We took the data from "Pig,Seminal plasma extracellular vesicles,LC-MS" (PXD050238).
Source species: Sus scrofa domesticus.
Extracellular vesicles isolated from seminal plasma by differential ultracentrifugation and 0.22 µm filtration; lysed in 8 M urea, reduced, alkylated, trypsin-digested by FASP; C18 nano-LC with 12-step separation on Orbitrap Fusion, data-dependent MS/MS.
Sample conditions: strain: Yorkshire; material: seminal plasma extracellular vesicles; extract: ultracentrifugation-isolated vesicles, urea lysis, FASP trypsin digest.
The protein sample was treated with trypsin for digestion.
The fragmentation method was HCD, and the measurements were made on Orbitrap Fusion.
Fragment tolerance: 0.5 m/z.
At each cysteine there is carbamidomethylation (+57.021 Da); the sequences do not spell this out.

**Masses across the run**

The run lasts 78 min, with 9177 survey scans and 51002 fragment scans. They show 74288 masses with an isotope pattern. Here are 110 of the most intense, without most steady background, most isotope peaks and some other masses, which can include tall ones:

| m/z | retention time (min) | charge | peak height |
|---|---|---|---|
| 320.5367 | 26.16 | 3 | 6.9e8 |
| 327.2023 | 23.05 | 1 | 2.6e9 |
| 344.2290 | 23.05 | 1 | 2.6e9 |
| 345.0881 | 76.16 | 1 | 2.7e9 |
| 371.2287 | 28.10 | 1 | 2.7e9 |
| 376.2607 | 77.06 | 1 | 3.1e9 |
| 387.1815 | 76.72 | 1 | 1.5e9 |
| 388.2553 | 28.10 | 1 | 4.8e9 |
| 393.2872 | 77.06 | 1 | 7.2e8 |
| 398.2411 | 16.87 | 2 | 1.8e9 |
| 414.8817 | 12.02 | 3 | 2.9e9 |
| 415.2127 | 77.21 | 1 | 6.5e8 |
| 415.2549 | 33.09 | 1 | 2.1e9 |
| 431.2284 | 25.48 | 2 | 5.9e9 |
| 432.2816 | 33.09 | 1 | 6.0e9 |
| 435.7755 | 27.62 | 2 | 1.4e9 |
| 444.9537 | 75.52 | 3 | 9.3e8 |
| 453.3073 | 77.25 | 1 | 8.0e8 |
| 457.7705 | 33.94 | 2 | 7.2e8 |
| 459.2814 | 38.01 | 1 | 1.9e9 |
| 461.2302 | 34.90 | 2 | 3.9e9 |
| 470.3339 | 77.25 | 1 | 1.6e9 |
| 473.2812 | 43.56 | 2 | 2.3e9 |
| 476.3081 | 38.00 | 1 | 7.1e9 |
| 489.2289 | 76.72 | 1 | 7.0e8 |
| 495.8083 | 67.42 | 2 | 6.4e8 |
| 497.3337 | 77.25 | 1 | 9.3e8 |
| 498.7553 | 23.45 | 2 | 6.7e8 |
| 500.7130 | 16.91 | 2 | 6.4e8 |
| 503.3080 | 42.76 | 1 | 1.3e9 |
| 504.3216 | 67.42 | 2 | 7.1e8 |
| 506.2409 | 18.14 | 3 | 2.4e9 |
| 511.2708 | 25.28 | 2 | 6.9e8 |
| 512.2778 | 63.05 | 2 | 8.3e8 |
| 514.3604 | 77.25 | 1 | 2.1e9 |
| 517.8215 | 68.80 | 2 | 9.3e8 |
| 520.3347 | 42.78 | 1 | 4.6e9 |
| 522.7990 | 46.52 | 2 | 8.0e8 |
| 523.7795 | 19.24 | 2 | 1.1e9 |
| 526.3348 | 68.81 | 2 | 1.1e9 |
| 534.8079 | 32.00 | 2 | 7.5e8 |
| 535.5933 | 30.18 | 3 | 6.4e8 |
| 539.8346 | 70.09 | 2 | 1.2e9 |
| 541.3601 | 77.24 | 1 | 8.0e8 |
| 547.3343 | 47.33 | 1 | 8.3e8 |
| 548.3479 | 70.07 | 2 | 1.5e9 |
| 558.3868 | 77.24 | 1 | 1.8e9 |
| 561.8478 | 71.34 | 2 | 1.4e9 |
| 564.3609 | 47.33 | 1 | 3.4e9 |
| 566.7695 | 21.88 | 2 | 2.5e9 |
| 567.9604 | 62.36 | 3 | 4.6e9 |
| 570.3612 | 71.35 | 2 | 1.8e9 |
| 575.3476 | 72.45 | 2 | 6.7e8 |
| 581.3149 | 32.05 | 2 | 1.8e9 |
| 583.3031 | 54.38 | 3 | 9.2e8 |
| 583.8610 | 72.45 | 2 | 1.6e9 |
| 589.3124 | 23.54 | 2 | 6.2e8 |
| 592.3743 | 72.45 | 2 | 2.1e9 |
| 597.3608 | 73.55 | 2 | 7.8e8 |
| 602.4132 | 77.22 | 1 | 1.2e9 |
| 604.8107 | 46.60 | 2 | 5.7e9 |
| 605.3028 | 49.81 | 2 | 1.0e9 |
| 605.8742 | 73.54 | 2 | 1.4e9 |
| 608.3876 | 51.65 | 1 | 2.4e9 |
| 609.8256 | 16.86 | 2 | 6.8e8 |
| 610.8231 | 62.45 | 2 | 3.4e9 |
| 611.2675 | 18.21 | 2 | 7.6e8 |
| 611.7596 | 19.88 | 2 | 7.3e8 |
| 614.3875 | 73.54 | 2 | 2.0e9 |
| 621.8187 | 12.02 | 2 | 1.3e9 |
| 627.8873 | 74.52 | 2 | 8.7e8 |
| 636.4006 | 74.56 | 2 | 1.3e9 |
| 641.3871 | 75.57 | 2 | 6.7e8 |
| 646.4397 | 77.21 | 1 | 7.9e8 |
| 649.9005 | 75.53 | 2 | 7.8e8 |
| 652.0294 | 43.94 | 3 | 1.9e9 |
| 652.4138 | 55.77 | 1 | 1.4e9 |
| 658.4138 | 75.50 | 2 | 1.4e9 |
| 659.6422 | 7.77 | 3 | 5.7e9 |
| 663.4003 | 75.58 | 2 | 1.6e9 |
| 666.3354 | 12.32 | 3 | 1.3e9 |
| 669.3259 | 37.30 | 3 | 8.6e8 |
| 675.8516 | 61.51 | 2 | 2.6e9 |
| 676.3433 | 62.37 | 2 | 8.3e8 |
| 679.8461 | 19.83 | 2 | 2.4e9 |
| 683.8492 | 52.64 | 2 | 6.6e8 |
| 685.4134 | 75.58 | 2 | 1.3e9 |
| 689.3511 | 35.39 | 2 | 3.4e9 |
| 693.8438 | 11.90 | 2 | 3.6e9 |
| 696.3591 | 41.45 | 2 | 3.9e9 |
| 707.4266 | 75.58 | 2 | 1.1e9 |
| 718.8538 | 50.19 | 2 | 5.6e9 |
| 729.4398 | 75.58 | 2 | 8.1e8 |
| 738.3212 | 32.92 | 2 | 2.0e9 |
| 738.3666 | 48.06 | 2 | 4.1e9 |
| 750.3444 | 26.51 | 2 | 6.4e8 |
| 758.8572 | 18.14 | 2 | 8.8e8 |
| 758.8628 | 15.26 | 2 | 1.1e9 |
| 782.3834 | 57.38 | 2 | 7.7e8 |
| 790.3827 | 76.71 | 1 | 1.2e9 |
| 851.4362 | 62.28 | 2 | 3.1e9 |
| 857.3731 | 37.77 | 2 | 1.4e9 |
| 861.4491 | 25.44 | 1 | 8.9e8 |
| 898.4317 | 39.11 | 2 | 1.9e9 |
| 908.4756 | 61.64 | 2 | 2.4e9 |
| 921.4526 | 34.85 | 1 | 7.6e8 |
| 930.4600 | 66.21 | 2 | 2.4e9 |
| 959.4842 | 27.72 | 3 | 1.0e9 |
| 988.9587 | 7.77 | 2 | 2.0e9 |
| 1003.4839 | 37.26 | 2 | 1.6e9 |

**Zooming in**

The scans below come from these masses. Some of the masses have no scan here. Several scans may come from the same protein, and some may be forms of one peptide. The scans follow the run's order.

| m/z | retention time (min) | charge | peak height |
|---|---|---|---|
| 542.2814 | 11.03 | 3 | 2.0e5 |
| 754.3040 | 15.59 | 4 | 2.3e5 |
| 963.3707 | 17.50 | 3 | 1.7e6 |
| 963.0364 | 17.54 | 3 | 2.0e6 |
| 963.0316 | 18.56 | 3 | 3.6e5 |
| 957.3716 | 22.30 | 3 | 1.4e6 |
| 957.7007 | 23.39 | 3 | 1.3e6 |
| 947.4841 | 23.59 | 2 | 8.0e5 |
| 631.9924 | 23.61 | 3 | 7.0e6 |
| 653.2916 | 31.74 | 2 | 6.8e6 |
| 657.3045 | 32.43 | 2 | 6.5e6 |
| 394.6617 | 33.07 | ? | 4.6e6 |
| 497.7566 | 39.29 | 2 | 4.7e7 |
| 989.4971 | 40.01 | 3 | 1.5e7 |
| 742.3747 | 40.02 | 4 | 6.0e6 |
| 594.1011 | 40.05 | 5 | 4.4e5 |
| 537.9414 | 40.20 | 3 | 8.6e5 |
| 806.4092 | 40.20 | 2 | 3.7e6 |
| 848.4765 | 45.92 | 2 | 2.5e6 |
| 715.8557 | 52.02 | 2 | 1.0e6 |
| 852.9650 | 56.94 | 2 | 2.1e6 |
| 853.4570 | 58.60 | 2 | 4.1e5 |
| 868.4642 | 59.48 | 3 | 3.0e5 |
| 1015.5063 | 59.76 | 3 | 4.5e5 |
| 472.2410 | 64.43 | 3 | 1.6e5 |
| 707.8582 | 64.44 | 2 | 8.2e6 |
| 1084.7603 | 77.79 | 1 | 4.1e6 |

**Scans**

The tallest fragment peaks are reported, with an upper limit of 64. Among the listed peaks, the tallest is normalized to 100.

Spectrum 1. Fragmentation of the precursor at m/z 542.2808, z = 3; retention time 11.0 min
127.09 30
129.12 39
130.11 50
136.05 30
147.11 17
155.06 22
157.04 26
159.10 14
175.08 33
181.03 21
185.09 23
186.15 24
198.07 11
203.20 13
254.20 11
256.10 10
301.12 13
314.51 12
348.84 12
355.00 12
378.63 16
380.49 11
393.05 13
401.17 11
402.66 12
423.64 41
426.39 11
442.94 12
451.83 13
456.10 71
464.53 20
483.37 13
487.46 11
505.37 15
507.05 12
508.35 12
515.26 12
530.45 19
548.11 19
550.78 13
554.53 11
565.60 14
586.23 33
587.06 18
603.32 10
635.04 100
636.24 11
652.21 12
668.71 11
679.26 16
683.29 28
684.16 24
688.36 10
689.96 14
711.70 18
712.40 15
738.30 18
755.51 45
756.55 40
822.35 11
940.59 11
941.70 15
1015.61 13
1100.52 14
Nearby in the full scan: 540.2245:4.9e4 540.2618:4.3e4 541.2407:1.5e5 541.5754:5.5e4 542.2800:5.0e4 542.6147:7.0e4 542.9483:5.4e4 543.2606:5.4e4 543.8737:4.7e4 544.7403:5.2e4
Top hit: TTGPPACGKPQQLNR (0.99)
From: Serine protease 22 (PRSS22, A0A8D0QA23)
Assignments:
- 530.45: y(4)+
- 755.51: y(6)+
- 940.59: y(8)+
- 314.51: y(8)+++
- 1100.52: y(9)+
- 550.78: y(9)++
- 586.23: y(10)++
- 635.04: y(11)++
- 423.64: y(11)+++
- 683.29: y(12)++
- 456.10: y(12)+++
- 203.20: b(2)+
- 185.09: b(2)-H2O+
- 175.08: y(1)+ or a(2)+

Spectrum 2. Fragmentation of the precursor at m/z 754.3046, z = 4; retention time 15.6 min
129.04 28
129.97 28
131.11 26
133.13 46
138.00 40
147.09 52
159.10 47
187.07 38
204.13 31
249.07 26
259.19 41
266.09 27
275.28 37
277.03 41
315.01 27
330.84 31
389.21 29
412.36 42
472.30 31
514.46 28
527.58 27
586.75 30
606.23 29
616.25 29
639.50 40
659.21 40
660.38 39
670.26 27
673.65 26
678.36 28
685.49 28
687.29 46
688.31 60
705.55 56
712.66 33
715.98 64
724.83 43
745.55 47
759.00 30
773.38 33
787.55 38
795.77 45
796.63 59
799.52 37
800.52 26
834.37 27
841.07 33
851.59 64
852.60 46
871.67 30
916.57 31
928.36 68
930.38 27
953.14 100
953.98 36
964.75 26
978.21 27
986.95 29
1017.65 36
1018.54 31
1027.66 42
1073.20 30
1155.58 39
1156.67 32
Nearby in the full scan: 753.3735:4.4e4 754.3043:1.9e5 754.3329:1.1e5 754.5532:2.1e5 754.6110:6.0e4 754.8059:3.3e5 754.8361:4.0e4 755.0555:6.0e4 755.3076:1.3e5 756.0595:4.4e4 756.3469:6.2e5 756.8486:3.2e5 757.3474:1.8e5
Top hit: TGSCGNGAM[Oxidation]EEGEQCDCGAVENCIHKK (0.99)
From: ADAM3a (A5A4F6)
Assignments:
- 147.09: y(1)+
- 275.28: y(2)+
- 412.36: y(3)+
- 685.49: y(5)+
- 799.52: y(6)+
- 928.36: y(7)+
- 1027.66: y(8)+
- 514.46: y(8)++
- 795.77: y(13)++
- 953.14: y(16)++
- 1017.65: y(17)++
- 159.10: b(2)+
- 712.66: b(14)++
- 930.38: b(17)++
- 616.25: b(7)-H2O+
- 834.37: b(9)-H2O+
- 606.23: a(7)+
- 1155.58: y(10)+ or y(19)++

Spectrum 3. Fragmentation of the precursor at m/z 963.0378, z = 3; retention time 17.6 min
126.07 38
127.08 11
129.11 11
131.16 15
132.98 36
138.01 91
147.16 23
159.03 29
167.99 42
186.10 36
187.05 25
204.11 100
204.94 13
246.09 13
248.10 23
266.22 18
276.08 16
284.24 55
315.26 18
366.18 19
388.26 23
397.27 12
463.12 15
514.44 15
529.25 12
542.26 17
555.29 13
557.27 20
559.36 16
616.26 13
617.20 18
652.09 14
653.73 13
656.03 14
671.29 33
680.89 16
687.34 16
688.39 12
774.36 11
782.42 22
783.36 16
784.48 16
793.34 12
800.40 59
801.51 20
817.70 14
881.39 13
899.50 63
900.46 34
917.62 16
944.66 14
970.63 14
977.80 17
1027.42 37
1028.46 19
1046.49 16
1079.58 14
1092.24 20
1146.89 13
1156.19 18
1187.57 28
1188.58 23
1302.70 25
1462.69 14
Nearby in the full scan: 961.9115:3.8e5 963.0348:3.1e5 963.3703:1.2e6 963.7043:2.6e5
Top hit: TGSCGNGAM[Oxidation]EEGEQCDCGAVENCIHK as its M+1 isotope (0.99)
From: ADAM3a (A5A4F6)
Assignments:
- 147.16: y(1)+
- 284.24: y(2)+
- 397.27: y(3)+
- 557.27: y(4)+
- 671.29: y(5)+
- 800.40: y(6)+
- 899.50: y(7)+
- 970.63: y(8)+
- 1027.42: y(9)+
- 514.44: y(9)++
- 1187.57: y(10)+
- 1302.70: y(11)+
- 652.09: y(11)++
- 1462.69: y(12)+
- 159.03: b(2)+
- 246.09: b(3)+
- 463.12: b(5)+
- 129.11: y(1)-H2O+
- 266.22: y(2)-H2O+
- 782.42: y(6)-H2O+
- 616.26: b(7)-H2O+
- 617.20: b(7)-NH3+
- 687.34: b(8)-H2O+
- 131.16: a(2)+
- 881.39: y(7)-H2O+ or y(23)+++
- 801.51: y(6)+ iso1
- 900.46: y(7)+ iso1
- 1028.46: y(9)+ iso1
- 1188.58: y(10)+ iso1

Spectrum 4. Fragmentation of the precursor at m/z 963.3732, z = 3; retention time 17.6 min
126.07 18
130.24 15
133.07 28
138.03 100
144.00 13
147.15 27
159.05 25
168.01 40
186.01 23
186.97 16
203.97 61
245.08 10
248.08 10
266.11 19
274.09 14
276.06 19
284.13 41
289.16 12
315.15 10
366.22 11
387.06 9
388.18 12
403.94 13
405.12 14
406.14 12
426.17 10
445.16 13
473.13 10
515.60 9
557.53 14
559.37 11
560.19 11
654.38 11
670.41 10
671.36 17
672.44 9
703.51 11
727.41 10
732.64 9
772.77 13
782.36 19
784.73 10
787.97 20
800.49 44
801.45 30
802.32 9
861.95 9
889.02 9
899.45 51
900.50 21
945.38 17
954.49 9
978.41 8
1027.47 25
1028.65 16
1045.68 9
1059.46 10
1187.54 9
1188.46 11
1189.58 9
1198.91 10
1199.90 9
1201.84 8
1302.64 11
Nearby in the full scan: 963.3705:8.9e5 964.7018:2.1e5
Top hit: TGSCGNGAM[Oxidation]EEGEQCDCGAVENCIHK as its M+2 isotope (0.90)
From: ADAM3a (A5A4F6)
Assignments:
- 147.15: y(1)+
- 284.13: y(2)+
- 671.36: y(5)+
- 800.49: y(6)+
- 899.45: y(7)+
- 1027.47: y(9)+
- 1187.54: y(10)+
- 1302.64: y(11)+
- 889.02: y(15)++
- 159.05: b(2)+
- 782.36: y(6)-H2O+
- 388.18: b(4)-H2O+
- 445.16: b(5)-H2O+
- 672.44: y(5)+ iso1
- 900.50: y(7)+ iso1
- 1028.65: y(9)+ iso1

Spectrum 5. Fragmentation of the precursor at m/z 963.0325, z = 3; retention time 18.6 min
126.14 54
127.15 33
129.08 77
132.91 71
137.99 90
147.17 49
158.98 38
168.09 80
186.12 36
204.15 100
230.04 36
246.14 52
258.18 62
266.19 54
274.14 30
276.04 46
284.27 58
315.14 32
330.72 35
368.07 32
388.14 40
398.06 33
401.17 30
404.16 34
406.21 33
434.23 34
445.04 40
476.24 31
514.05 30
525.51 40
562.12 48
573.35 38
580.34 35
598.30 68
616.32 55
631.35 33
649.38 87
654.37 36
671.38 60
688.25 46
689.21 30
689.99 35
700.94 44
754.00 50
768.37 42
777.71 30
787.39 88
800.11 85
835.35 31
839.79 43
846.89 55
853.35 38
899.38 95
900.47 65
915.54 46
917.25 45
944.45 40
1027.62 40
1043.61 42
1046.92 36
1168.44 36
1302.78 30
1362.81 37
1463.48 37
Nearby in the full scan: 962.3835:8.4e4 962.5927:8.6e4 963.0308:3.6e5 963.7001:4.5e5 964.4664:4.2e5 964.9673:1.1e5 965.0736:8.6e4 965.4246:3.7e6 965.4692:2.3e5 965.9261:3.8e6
Top hit: TGSCGN[Deamidated]GAM[Oxidation]EEGEQCDCGAVENCIHK (0.80)
From: ADAM3a (A5A4F6), if the peptide is right
Assignments:
- 147.17: y(1)+
- 284.27: y(2)+
- 671.38: y(5)+
- 401.17: y(6)++
- 899.38: y(7)+
- 1027.62: y(9)+
- 246.14: b(3)+
- 406.21: b(4)+
- 853.35: b(9)+
- 1168.44: b(12)+
- 649.38: b(13)++
- 266.19: y(2)-H2O+
- 388.14: b(4)-H2O+
- 688.25: b(8)-H2O+
- 835.35: b(9)-H2O+
- 1302.78: b(24)++ or y(11)+
- 900.47: y(7)+ iso1

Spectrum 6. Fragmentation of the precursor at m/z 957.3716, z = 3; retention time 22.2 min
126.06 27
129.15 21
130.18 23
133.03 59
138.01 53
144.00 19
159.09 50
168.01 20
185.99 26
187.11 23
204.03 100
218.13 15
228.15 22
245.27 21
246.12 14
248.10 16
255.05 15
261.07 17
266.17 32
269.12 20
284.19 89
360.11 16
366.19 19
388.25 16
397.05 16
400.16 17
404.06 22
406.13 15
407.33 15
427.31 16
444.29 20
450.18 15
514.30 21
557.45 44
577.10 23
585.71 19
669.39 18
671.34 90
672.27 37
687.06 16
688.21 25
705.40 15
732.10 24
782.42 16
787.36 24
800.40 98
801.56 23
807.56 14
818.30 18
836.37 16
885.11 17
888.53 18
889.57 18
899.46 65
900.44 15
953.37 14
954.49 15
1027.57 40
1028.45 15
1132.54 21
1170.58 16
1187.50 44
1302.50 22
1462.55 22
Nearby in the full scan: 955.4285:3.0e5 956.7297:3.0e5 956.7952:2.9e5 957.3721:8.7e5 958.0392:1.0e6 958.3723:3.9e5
Top hit: TGSCGNGAMEEGEQCDCGAVENCIHK (0.99)
From: ADAM3a (A5A4F6)
Assignments:
- 284.19: y(2)+
- 557.45: y(4)+
- 671.34: y(5)+
- 800.40: y(6)+
- 899.46: y(7)+
- 1027.57: y(9)+
- 514.30: y(9)++
- 1187.50: y(10)+
- 1302.50: y(11)+
- 1462.55: y(12)+
- 732.10: y(12)++
- 953.37: y(16)++
- 159.09: b(2)+
- 406.13: b(4)+
- 577.10: b(6)+
- 836.37: b(9)+
- 129.15: y(1)-H2O+
- 266.17: y(2)-H2O+
- 782.42: y(6)-H2O+
- 1170.58: y(10)-NH3+
- 228.15: b(3)-H2O+
- 688.21: b(8)-NH3+
- 818.30: b(9)-H2O+
- 218.13: a(3)+
- 672.27: y(5)+ iso1
- 801.56: y(6)+ iso1
- 900.44: y(7)+ iso1
- 1028.45: y(9)+ iso1

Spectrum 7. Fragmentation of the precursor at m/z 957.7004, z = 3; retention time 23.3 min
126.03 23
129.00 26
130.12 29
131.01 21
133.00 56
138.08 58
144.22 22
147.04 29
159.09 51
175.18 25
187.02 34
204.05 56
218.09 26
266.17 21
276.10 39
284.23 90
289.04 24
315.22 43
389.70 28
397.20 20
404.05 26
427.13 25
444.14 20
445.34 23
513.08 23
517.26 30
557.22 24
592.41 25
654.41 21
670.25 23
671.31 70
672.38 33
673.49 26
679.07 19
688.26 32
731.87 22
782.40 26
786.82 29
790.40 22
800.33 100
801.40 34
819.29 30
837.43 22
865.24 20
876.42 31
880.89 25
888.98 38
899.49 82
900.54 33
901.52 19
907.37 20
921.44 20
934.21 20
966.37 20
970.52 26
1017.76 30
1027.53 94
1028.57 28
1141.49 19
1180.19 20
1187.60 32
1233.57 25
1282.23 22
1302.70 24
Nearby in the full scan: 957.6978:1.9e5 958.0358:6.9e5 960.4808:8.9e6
Against scan 6, this peptide measures about 0.99 Da heavier. The peaks in common include scan 6's y(4)+, y(5)+, y(6)+, y(7)+, y(9)+, y(10)+, y(11)+ and y(12)++.
Top hit: TGSCGN[Deamidated]GAMEEGEQCDCGAVENCIHK (0.90)
From: ADAM3a (A5A4F6)
Assignments:
- 147.04: y(1)+
- 284.23: y(2)+
- 397.20: y(3)+
- 557.22: y(4)+
- 671.31: y(5)+
- 800.33: y(6)+
- 899.49: y(7)+
- 970.52: y(8)+
- 1027.53: y(9)+
- 1187.60: y(10)+
- 1302.70: y(11)+
- 731.87: y(12)++
- 888.98: y(15)++
- 679.07: y(17)+++
- 1233.57: y(22)++
- 876.42: y(23)+++
- 159.09: b(2)+
- 837.43: b(9)+
- 966.37: b(10)+
- 130.12: y(1)-NH3+
- 266.17: y(2)-H2O+
- 654.41: y(5)-NH3+
- 782.40: y(6)-H2O+
- 786.82: y(13)-H2O++
- 688.26: b(8)-H2O+
- 819.29: b(9)-H2O+
- 218.09: a(3)+
- 672.38: y(5)+ iso1
- 801.40: y(6)+ iso1
- 900.54: y(7)+ iso1
- 1028.57: y(9)+ iso1

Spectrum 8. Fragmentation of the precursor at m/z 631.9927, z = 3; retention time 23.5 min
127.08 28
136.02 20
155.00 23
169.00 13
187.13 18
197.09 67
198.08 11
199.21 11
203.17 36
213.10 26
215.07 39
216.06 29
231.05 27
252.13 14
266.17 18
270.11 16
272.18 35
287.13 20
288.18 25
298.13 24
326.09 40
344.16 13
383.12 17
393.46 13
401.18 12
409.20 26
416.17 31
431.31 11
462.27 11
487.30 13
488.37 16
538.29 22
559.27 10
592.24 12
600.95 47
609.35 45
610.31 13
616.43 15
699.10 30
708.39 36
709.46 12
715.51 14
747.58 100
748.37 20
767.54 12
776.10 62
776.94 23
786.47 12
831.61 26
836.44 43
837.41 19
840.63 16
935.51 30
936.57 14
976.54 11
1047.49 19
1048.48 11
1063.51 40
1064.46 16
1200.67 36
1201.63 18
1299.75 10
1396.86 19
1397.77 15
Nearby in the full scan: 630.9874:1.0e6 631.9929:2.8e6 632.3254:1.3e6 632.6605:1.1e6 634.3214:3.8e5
Top hit: [Acetyl]-ATEGPPVHQVQVAEHPR (0.99)
From: N-acetylgalactosamine kinase (GALK2, A0A8D0LZC4)
Assignments:
- 272.18: y(2)+
- 409.20: y(3)+
- 538.29: y(4)+
- 609.35: y(5)+
- 708.39: y(6)+
- 836.44: y(7)+
- 935.51: y(8)+
- 1063.51: y(9)+
- 1200.67: y(10)+
- 600.95: y(10)++
- 1299.75: y(11)+
- 1396.86: y(12)+
- 699.10: y(12)++
- 747.58: y(13)++
- 776.10: y(14)++
- 840.63: y(15)++
- 215.07: b(2)+
- 344.16: b(3)+
- 401.18: b(4)+
- 416.17: b(8)++
- 831.61: y(15)-H2O++
- 197.09: b(2)-H2O+
- 326.09: b(3)-H2O+
- 383.12: b(4)-H2O+
- 187.13: a(2)+
- 610.31: y(5)+ iso1
- 709.46: y(6)+ iso1
- 837.41: y(7)+ iso1
- 936.57: y(8)+ iso1
- 1064.46: y(9)+ iso1
- 1201.63: y(10)+ iso1
- 1397.77: y(12)+ iso1

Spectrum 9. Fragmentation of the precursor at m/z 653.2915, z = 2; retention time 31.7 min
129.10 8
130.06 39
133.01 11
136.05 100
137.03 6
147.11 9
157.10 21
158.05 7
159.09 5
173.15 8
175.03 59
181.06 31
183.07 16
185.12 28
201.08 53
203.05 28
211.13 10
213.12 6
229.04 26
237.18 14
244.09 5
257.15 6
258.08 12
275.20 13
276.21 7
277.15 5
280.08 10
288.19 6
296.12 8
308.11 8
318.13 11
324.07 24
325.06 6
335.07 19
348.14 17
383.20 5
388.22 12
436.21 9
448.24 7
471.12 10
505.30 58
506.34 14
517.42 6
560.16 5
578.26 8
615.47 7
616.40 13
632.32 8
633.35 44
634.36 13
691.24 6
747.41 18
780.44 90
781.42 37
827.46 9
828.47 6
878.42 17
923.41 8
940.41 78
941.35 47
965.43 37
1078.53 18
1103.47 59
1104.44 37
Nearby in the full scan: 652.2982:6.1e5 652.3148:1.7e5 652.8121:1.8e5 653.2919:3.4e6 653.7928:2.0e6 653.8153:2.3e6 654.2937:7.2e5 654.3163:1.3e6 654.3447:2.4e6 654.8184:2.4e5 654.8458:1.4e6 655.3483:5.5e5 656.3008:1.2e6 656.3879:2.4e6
Top hit: TTYCFQGICR (0.99)
From: ADAM3a (A5A4F6)
Assignments:
- 335.07: y(2)+
- 448.24: y(3)+
- 505.30: y(4)+
- 633.35: y(5)+
- 780.44: y(6)+
- 940.41: y(7)+
- 1103.47: y(8)+
- 203.05: b(2)+
- 157.10: y(1)-H2O+
- 318.13: y(2)-NH3+
- 923.41: y(7)-NH3+
- 185.12: b(2)-H2O+
- 348.14: b(3)-H2O+
- 175.03: y(1)+ or a(2)+
- 136.05: imm Y
- 506.34: y(4)+ iso1
- 634.36: y(5)+ iso1
- 781.42: y(6)+ iso1
- 941.35: y(7)+ iso1
- 1104.44: y(8)+ iso1

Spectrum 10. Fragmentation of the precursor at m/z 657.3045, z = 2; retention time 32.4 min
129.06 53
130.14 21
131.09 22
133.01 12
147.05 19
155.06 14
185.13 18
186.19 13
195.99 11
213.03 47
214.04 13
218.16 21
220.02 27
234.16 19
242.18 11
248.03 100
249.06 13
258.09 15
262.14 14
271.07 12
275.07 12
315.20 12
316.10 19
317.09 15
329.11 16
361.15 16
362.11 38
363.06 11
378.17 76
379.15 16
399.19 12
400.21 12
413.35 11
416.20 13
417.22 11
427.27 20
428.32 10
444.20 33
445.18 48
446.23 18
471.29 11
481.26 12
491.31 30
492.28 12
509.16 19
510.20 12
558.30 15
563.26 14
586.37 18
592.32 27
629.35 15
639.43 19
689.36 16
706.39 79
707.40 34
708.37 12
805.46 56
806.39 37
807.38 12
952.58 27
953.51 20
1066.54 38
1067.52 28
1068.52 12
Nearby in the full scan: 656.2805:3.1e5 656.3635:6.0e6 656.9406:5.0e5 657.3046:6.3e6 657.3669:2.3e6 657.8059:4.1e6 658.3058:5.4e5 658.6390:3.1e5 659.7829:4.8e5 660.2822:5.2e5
Top hit: SCNFVNTLCAK (0.99)
From: ADAM3a (A5A4F6)
Assignments:
- 147.05: y(1)+
- 218.16: y(2)+
- 378.17: y(3)+
- 491.31: y(4)+
- 592.32: y(5)+
- 706.39: y(6)+
- 805.46: y(7)+
- 952.58: y(8)+
- 1066.54: y(9)+
- 248.03: b(2)+
- 362.11: b(3)+
- 509.16: b(4)+
- 129.06: y(1)-H2O+
- 361.15: y(3)-NH3+
- 689.36: y(6)-NH3+
- 220.02: a(2)+
- 481.26: a(4)+
- 363.06: b(3)+ iso1
- 379.15: y(3)+ iso1
- 492.28: y(4)+ iso1
- 707.40: y(6)+ iso1
- 806.39: y(7)+ iso1
- 953.51: y(8)+ iso1
- 1067.52: y(9)+ iso1

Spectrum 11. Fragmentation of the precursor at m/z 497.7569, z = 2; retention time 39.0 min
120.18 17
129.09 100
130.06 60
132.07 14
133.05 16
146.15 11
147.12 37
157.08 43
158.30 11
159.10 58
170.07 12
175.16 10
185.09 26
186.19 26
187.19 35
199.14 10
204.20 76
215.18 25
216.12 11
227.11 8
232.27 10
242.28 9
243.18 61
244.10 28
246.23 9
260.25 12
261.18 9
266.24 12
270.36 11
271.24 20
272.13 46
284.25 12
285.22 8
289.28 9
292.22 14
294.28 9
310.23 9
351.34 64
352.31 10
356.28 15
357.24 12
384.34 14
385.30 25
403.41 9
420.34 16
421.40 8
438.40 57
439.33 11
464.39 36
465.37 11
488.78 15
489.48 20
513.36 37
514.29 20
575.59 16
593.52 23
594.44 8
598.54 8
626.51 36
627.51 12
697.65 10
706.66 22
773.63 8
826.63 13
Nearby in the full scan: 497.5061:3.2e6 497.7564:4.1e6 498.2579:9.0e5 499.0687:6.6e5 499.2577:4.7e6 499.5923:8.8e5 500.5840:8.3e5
Top hit: QCLELFGK (0.99)
From: ADAM3a (A5A4F6)
Assignments:
- 147.12: y(1)+
- 204.20: y(2)+
- 351.34: y(3)+
- 464.39: y(4)+
- 593.52: y(5)+
- 706.66: y(6)+
- 289.28: b(2)+
- 129.09: y(1)-H2O+
- 186.19: y(2)-H2O+
- 271.24: b(2)-H2O+
- 272.13: b(2)-NH3+
- 384.34: b(3)-H2O+
- 385.30: b(3)-NH3+
- 513.36: b(4)-H2O+
- 773.63: b(6)-H2O+
- 488.78: parent-H2O++
- 120.18: imm F
- 352.31: y(3)+ iso1
- 465.37: y(4)+ iso1
- 594.44: y(5)+ iso1

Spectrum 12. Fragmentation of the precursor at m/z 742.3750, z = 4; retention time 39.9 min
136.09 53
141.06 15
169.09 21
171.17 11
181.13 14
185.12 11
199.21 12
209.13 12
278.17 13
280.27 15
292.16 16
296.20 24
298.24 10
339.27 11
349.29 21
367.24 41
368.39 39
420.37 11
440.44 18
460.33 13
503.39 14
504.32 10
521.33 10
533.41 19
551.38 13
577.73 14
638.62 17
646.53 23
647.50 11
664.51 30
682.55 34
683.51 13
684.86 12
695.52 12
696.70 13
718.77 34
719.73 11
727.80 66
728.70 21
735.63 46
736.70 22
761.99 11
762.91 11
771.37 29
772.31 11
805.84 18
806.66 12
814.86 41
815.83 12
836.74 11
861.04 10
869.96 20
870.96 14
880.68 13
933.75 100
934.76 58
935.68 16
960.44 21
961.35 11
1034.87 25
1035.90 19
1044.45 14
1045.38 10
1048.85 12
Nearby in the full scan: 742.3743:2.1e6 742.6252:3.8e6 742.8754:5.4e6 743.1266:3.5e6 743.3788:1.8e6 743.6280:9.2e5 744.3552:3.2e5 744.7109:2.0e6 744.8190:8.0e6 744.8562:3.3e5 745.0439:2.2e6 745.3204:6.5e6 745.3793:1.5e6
Top hit: EPSAPSIPTPAYQSSPAGGHTPTPPTPAPR (0.90)
From: Programmed cell death 6-interacting protein (PDCD6IP, A0A8D0Q6H0)
Assignments:
- 440.44: y(4)+
- 638.62: y(6)+
- 735.63: y(7)+
- 836.74: y(8)+
- 933.75: y(9)+
- 1034.87: y(10)+
- 727.80: y(15)++
- 771.37: y(16)++
- 814.86: y(17)++
- 960.44: y(19)++
- 1044.45: y(21)++
- 682.55: b(7)+
- 880.68: b(9)+
- 1048.85: b(11)+
- 551.38: b(6)-H2O+
- 199.21: a(2)+
- 136.09: imm Y
- 683.51: b(7)+ iso1
- 736.70: y(7)+ iso1
- 934.76: y(9)+ iso1
- 1035.90: y(10)+ iso1

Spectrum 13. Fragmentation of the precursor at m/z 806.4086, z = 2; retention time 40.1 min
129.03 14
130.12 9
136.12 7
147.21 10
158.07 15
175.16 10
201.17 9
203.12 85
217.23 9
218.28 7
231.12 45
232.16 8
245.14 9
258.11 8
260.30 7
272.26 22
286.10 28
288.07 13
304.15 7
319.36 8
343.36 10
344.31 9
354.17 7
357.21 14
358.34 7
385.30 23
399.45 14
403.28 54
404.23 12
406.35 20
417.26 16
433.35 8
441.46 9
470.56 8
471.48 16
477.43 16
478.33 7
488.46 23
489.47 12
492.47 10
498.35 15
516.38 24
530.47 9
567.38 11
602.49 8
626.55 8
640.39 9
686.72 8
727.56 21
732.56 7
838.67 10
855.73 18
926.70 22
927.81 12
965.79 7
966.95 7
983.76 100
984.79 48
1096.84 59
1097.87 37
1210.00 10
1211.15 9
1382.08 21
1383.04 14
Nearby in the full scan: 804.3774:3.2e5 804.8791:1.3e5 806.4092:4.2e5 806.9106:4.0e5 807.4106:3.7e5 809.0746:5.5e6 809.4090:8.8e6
Top hit: MVGDIIGAQSYASTAK (0.99)
From: Interferon induced transmembrane protein 3 (IFITM3, A0A0B8RSR9)
Assignments:
- 147.21: y(1)+
- 319.36: y(3)+
- 406.35: y(4)+
- 477.43: y(5)+
- 640.39: y(6)+
- 727.56: y(7)+
- 855.73: y(8)+
- 926.70: y(9)+
- 983.76: y(10)+
- 492.47: y(10)++
- 1096.84: y(11)+
- 1210.00: y(12)+
- 1382.08: y(14)+
- 231.12: b(2)+
- 403.28: b(4)+
- 516.38: b(5)+
- 686.72: b(7)+
- 965.79: y(10)-H2O+
- 385.30: b(4)-H2O+
- 498.35: b(5)-H2O+
- 203.12: a(2)+
- 260.30: a(3)+
- 488.46: a(5)+
- 136.12: imm Y
- 404.23: b(4)+ iso1
- 478.33: y(5)+ iso1
- 927.81: y(9)+ iso1
- 984.79: y(10)+ iso1
- 1097.87: y(11)+ iso1
- 1211.15: y(12)+ iso1
- 1383.04: y(14)+ iso1

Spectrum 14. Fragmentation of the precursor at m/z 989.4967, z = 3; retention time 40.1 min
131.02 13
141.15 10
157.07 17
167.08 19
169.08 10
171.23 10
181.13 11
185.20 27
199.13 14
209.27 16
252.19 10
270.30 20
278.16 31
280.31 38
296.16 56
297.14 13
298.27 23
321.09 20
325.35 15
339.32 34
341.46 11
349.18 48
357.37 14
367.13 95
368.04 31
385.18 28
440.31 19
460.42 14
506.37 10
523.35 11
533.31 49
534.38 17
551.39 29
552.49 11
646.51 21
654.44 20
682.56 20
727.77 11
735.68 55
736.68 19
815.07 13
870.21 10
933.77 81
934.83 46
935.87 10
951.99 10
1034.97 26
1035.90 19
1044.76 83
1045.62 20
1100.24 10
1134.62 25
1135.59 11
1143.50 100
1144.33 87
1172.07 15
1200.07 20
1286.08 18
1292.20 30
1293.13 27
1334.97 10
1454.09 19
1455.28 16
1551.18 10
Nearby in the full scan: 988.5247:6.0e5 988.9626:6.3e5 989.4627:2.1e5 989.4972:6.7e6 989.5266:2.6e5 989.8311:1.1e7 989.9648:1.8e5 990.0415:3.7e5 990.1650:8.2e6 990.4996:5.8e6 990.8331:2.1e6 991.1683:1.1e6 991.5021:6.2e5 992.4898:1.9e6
The same neutral mass as scan 12, in a different charge state and at about the same time. Recurring here: that scan's b(7)+, y(4)+, y(7)+, y(9)+, y(10)+ and y(15)++.
Top hit: EPSAPSIPTPAYQSSPAGGHTPTPPTPAPR (0.90)
From: Programmed cell death 6-interacting protein (PDCD6IP, A0A8D0Q6H0)
Assignments:
- 440.31: y(4)+
- 735.68: y(7)+
- 933.77: y(9)+
- 1034.97: y(10)+
- 1172.07: y(11)+
- 1286.08: y(13)+
- 1454.09: y(15)+
- 727.77: y(15)++
- 1143.50: y(23)++
- 1200.07: y(24)++
- 385.18: b(4)+
- 682.56: b(7)+
- 325.35: y(3)-H2O+
- 209.27: b(2)-H2O+
- 551.39: b(6)-H2O+
- 357.37: a(4)+
- 552.49: b(6)-H2O+ iso1
- 736.68: y(7)+ iso1
- 934.83: y(9)+ iso1
- 1035.90: y(10)+ iso1
- 1455.28: y(15)+ iso1

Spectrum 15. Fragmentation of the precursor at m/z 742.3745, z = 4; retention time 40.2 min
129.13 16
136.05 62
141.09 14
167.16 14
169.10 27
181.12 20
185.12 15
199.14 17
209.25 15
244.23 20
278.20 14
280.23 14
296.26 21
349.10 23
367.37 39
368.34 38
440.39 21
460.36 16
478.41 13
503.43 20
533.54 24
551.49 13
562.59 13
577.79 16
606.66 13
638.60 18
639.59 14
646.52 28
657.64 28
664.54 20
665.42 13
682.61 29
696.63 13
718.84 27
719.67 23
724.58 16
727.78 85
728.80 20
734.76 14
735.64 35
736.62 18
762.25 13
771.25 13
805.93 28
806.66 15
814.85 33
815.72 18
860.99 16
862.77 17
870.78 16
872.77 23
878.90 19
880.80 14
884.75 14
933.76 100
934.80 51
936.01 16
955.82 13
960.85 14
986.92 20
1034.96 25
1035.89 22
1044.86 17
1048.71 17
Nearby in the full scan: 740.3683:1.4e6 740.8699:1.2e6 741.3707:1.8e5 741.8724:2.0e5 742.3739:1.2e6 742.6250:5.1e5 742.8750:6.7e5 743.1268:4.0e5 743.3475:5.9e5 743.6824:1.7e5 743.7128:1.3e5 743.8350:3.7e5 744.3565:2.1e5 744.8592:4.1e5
The same neutral mass as scan 14, at another charge and at about the same time. The peaks in common include scan 14's b(7)+, y(4)+, y(7)+, y(9)+, y(10)+ and y(15)++.
Top hit: EPSAPSIPTPAYQSSPAGGHTPTPPTPAPR (0.90)
From: Programmed cell death 6-interacting protein (PDCD6IP, A0A8D0Q6H0)
Assignments:
- 440.39: y(4)+
- 638.60: y(6)+
- 735.64: y(7)+
- 933.76: y(9)+
- 1034.96: y(10)+
- 727.78: y(15)++
- 771.25: y(16)++
- 814.85: y(17)++
- 878.90: y(18)++
- 682.61: b(7)+
- 880.80: b(9)+
- 1048.71: b(11)+
- 209.25: b(2)-H2O+
- 296.26: b(3)-H2O+
- 367.37: b(4)-H2O+
- 551.49: b(6)-H2O+
- 136.05: imm Y
- 736.62: y(7)+ iso1
- 934.80: y(9)+ iso1

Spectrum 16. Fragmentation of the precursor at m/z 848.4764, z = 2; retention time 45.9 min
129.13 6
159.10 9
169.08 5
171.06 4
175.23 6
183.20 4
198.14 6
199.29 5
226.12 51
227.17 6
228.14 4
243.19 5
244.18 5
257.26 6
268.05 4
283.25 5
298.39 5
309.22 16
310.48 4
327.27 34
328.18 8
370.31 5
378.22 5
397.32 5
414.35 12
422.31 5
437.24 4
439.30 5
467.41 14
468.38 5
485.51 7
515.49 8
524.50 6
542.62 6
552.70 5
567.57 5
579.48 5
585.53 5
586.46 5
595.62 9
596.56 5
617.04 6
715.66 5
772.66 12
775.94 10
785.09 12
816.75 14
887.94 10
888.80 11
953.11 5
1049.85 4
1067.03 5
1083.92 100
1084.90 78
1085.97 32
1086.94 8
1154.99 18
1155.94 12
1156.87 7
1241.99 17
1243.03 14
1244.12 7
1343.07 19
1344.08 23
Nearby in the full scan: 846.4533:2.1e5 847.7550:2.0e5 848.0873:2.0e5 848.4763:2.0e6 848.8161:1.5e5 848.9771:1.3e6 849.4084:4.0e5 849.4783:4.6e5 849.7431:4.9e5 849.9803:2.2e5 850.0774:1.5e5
Top hit: GAPQTSAPVATTVINIR (0.99)
From: Interferon induced transmembrane protein 3 (IFITM3, A0A0B8RSR9)
Assignments:
- 175.23: y(1)+
- 515.49: y(4)+
- 715.66: y(6)+
- 816.75: y(7)+
- 887.94: y(8)+
- 1083.92: y(10)+
- 1154.99: y(11)+
- 1241.99: y(12)+
- 1343.07: y(13)+
- 129.13: b(2)+
- 226.12: b(3)+
- 524.50: b(6)-H2O+
- 595.62: b(7)-H2O+
- 585.53: a(7)+
- 1084.90: y(10)+ iso1
- 1155.94: y(11)+ iso1
- 1243.03: y(12)+ iso1

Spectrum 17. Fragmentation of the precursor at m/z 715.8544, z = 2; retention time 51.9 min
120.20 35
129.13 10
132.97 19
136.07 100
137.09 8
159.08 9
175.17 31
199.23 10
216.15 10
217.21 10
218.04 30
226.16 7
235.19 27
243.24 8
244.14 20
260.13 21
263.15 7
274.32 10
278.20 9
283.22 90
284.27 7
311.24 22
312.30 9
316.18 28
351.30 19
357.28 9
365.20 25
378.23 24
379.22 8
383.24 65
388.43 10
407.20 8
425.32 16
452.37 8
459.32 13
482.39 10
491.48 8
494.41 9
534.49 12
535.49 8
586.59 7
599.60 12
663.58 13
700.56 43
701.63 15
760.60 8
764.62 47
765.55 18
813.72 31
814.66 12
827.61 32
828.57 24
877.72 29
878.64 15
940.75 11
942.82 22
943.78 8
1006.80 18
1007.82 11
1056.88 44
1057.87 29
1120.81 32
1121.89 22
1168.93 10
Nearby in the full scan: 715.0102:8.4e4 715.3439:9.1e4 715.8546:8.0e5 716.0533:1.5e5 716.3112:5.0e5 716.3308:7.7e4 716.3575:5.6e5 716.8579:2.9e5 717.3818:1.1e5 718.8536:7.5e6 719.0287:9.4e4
Top hit: FYNELTEM[Oxidation]LVR (0.99)
From: Programmed cell death 6-interacting protein (PDCD6IP, A0A8D0Q6H0)
Assignments:
- 175.17: y(1)+
- 274.32: y(2)+
- 534.49: y(4)+
- 663.58: y(5)+
- 764.62: y(6)+
- 877.72: y(7)+
- 1006.80: y(8)+
- 1120.81: y(9)+
- 311.24: b(2)+
- 425.32: b(3)+
- 283.22: a(2)+
- 136.07: imm Y
- 765.55: y(6)+ iso1
- 878.64: y(7)+ iso1
- 1007.82: y(8)+ iso1
- 1121.89: y(9)+ iso1

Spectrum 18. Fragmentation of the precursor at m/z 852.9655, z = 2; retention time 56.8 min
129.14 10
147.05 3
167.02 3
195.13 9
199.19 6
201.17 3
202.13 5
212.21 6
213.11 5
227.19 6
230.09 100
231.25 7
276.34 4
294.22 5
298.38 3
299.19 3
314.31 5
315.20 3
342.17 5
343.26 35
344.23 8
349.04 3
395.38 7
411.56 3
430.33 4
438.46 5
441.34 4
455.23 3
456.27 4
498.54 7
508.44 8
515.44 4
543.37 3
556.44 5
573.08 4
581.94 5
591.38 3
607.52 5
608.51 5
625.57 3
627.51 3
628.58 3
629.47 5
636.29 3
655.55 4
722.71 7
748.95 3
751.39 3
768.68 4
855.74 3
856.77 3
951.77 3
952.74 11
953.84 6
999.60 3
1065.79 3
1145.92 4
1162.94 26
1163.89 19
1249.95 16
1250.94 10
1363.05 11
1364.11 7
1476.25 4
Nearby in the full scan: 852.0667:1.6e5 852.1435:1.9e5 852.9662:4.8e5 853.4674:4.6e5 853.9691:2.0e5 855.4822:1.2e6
Top hit: TQILSPNTQDVLTFK (0.99)
From: N-acetylgalactosamine kinase (GALK2, A0A8D0LZC4)
Assignments:
- 294.22: y(2)+
- 395.38: y(3)+
- 508.44: y(4)+
- 607.52: y(5)+
- 722.71: y(6)+
- 951.77: y(8)+
- 1065.79: y(9)+
- 1162.94: y(10)+
- 1249.95: y(11)+
- 625.57: y(11)++
- 1363.05: y(12)+
- 230.09: b(2)+
- 343.26: b(3)+
- 543.37: b(5)+
- 855.74: b(8)+
- 129.14: y(1)-H2O+
- 276.34: y(2)-H2O+
- 1145.92: y(10)-NH3+
- 212.21: b(2)-H2O+
- 438.46: b(4)-H2O+
- 515.44: a(5)+
- 1163.89: y(10)+ iso1
- 1250.94: y(11)+ iso1
- 1364.11: y(12)+ iso1

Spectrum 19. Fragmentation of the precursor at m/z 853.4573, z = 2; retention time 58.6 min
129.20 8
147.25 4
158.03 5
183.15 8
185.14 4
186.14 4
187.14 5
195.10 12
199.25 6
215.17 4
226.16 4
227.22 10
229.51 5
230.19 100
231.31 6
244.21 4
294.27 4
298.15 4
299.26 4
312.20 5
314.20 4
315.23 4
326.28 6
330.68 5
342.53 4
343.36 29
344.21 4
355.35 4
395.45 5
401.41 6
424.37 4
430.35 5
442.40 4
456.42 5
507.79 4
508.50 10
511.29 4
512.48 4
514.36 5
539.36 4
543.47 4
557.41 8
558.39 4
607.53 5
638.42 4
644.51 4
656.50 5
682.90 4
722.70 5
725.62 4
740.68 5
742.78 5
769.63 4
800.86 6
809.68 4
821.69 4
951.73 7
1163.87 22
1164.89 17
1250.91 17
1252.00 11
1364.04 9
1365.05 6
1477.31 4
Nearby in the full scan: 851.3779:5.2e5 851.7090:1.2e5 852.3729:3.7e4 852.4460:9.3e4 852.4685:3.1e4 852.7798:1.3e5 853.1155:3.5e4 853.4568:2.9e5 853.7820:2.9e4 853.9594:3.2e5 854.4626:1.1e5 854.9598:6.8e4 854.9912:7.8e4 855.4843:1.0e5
Relative to scan 18, the neutral mass is about 0.98 Da heavier. The peaks in common include scan 18's b(3)+, b(5)+, y(2)+, y(3)+, y(4)+, y(5)+, y(6)+ and y(8)+.
Top hit: TQILSPN[Deamidated]TQDVLTFK (0.95)
From: N-acetylgalactosamine kinase (GALK2, A0A8D0LZC4)
Assignments:
- 147.25: y(1)+
- 294.27: y(2)+
- 395.45: y(3)+
- 508.50: y(4)+
- 607.53: y(5)+
- 722.70: y(6)+
- 951.73: y(8)+
- 1163.87: y(10)+
- 1250.91: y(11)+
- 1364.04: y(12)+
- 230.19: b(2)+
- 343.36: b(3)+
- 456.42: b(4)+
- 543.47: b(5)+
- 129.20: y(1)-H2O+
- 326.28: b(3)-NH3+
- 1164.89: y(10)+ iso1
- 1252.00: y(11)+ iso1
- 1365.05: y(12)+ iso1

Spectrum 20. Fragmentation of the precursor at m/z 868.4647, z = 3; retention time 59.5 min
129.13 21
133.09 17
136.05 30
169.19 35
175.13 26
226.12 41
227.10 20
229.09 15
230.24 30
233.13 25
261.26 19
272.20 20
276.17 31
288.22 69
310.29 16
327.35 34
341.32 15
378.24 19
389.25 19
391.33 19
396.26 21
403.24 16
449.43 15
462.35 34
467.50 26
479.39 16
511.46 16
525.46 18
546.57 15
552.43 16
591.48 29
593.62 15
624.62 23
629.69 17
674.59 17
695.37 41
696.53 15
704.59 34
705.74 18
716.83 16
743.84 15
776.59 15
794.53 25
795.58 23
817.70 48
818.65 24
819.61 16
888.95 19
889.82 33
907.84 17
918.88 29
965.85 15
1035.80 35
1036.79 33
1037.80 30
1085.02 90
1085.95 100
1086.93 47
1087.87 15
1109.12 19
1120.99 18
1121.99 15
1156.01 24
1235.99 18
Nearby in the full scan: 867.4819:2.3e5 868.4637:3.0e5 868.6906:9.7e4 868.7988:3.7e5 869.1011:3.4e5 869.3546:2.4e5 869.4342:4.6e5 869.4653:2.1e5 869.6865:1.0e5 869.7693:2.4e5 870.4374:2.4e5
Top hit: EEHEVAVLGAPQTSAPVATTVIN[Deamidated]IR (0.99)
From: Interferon induced transmembrane protein 3 (IFITM3, A0A0B8RSR9)
Assignments:
- 175.13: y(1)+
- 288.22: y(2)+
- 403.24: y(3)+
- 817.70: y(7)+
- 1085.02: y(10)+
- 1156.01: y(11)+
- 396.26: b(3)+
- 525.46: b(4)+
- 624.62: b(5)+
- 695.37: b(6)+
- 794.53: b(7)+
- 1035.80: b(10)+
- 378.24: b(3)-H2O+
- 716.83: y(6)+ or b(14)-NH3++
- 696.53: b(6)+ iso1
- 818.65: y(7)+ iso1

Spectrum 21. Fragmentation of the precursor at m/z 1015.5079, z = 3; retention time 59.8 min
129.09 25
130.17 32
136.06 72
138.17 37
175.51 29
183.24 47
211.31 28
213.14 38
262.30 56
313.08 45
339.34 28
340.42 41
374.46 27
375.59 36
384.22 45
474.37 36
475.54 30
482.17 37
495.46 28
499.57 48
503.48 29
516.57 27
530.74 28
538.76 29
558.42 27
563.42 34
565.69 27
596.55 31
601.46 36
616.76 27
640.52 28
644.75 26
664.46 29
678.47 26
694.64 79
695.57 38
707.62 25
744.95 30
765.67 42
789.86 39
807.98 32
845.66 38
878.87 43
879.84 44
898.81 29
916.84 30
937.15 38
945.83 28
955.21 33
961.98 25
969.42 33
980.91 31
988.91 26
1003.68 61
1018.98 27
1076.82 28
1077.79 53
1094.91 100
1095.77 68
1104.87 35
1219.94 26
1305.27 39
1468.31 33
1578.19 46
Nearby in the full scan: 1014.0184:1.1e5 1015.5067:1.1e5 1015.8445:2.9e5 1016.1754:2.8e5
Top hit: THTLQLANTNPLYPDFNTSADNIQIDK (0.99)
From: N-acetylgalactosamine kinase (GALK2, A0A8D0LZC4)
Assignments:
- 262.30: y(2)+
- 375.59: y(3)+
- 503.48: y(4)+
- 616.76: y(5)+
- 845.66: y(7)+
- 916.84: y(8)+
- 1003.68: y(9)+
- 1104.87: y(10)+
- 1578.19: y(14)+
- 789.86: y(14)++
- 340.42: b(3)+
- 694.64: b(6)+
- 765.67: b(7)+
- 879.84: b(8)+
- 980.91: b(9)+
- 1094.91: b(10)+
- 596.55: b(11)++
- 898.81: y(8)-H2O+
- 1076.82: b(10)-H2O+
- 211.31: a(2)+
- 136.06: imm Y
- 695.57: b(6)+ iso1
- 1095.77: b(10)+ iso1

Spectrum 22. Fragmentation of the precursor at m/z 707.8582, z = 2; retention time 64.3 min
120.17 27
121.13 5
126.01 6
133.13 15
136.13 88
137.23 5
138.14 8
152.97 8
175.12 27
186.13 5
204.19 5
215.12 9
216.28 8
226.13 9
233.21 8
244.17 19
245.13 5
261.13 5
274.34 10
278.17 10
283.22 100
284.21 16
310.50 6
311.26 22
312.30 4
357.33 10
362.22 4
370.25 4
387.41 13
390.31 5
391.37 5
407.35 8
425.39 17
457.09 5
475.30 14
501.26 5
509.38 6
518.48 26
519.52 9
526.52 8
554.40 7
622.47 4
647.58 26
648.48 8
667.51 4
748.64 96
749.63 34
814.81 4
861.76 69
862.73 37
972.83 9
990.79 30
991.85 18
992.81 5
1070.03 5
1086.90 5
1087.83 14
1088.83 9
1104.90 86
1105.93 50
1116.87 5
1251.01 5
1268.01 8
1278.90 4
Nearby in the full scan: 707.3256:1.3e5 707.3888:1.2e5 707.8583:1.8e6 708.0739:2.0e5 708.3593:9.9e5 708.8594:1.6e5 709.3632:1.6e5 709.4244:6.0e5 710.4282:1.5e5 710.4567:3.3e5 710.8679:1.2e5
Compared with scan 17, the neutral mass is about 15.99 Da lighter. Shared peaks include that scan's b(2)+, b(3)+, y(1)+ and y(2)+. Shifted by that mass: scan 17's y(4)+ to 518.48, y(5)+ to 647.58, y(6)+ to 748.64, y(7)+ to 861.76, y(8)+ to 990.79.
Top hit: FYNELTEMLVR (0.99)
From: Programmed cell death 6-interacting protein (PDCD6IP, A0A8D0Q6H0)
Assignments:
- 175.12: y(1)+
- 274.34: y(2)+
- 387.41: y(3)+
- 518.48: y(4)+
- 647.58: y(5)+
- 748.64: y(6)+
- 861.76: y(7)+
- 990.79: y(8)+
- 1104.90: y(9)+
- 1268.01: y(10)+
- 311.26: b(2)+
- 425.39: b(3)+
- 554.40: b(4)+
- 667.51: b(5)+
- 972.83: y(8)-H2O+
- 1086.90: y(9)-H2O+
- 1087.83: y(9)-NH3+
- 407.35: b(3)-H2O+
- 283.22: a(2)+
- 526.52: a(4)+
- 136.13: imm Y
- 519.52: y(4)+ iso1
- 648.48: y(5)+ iso1
- 749.63: y(6)+ iso1
- 862.73: y(7)+ iso1
- 991.85: y(8)+ iso1
- 1088.83: y(9)-NH3+ iso1
- 1105.93: y(9)+ iso1

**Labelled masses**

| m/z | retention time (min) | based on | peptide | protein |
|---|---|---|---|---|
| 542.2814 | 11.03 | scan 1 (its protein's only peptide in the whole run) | TTGPPACGKPQQLNR | PRSS22 (rests on one peptide) |
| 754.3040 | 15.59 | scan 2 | TGSCGNGAM[Oxidation]EEGEQCDCGAVENCIHKK | ADAM3a (A5A4F6) |
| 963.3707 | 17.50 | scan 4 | TGSCGNGAM[Oxidation]EEGEQCDCGAVENCIHK as its M+2 isotope | ADAM3a (A5A4F6) |
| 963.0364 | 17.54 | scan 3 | TGSCGNGAM[Oxidation]EEGEQCDCGAVENCIHK as its M+1 isotope | ADAM3a (A5A4F6) |
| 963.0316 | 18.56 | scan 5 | TGSCGN[Deamidated]GAM[Oxidation]EEGEQCDCGAVENCIHK (uncertain) | ADAM3a (A5A4F6), if the peptide is right |
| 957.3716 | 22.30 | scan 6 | TGSCGNGAMEEGEQCDCGAVENCIHK | ADAM3a (A5A4F6) |
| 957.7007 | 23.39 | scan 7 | TGSCGN[Deamidated]GAMEEGEQCDCGAVENCIHK | ADAM3a (A5A4F6) |
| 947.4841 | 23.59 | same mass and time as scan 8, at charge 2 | [Acetyl]-ATEGPPVHQVQVAEHPR | GALK2 |
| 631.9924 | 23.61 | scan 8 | [Acetyl]-ATEGPPVHQVQVAEHPR | GALK2 |
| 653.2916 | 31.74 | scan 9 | TTYCFQGICR | ADAM3a (A5A4F6) |
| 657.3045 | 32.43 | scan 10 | SCNFVNTLCAK | ADAM3a (A5A4F6) |
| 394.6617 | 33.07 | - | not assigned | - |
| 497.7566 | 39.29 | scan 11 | QCLELFGK | ADAM3a (A5A4F6) |
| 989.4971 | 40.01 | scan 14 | EPSAPSIPTPAYQSSPAGGHTPTPPTPAPR | PDCD6IP |
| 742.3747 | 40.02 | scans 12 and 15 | EPSAPSIPTPAYQSSPAGGHTPTPPTPAPR | PDCD6IP |
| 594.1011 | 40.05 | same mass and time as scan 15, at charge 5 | EPSAPSIPTPAYQSSPAGGHTPTPPTPAPR | PDCD6IP |
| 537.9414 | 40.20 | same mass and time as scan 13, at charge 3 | MVGDIIGAQSYASTAK | IFITM3 |
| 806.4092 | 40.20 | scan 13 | MVGDIIGAQSYASTAK | IFITM3 |
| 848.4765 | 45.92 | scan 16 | GAPQTSAPVATTVINIR | IFITM3 |
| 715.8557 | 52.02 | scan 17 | FYNELTEM[Oxidation]LVR | PDCD6IP |
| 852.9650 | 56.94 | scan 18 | TQILSPNTQDVLTFK | GALK2 |
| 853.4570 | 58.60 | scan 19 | TQILSPN[Deamidated]TQDVLTFK | GALK2 |
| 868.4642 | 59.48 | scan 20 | EEHEVAVLGAPQTSAPVATTVIN[Deamidated]IR | IFITM3 |
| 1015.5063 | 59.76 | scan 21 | THTLQLANTNPLYPDFNTSADNIQIDK | GALK2 |
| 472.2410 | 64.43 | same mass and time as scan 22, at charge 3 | FYNELTEMLVR | PDCD6IP |
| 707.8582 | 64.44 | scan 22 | FYNELTEMLVR | PDCD6IP |
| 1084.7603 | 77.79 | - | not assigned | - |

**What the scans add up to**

- Scans 2, 3, 4, 6, 7, 9, 10 and 11: 5 peptides of ADAM3a (A5A4F6). These scans cover residues 394-420, 491-500, 505-512 and 539-549 of its 744 residues. Scan 5 may belong here too.
- Scans 8, 18, 19 and 21: 3 peptides of N-acetylgalactosamine kinase (GALK2, A0A8D0LZC4). These scans cover residues 2-18, 76-102 and 313-327 of its 458 residues.
- Scans 12, 14, 15, 17 and 22: 2 peptides of Programmed cell death 6-interacting protein (PDCD6IP, A0A8D0Q6H0). These scans cover residues 681-691 and 721-750 of its 885 residues.
- Scans 13, 16 and 20: 3 peptides of Interferon induced transmembrane protein 3 (IFITM3, A0A0B8RSR9). These scans cover residues 24-48 and 88-103 of its 145 residues.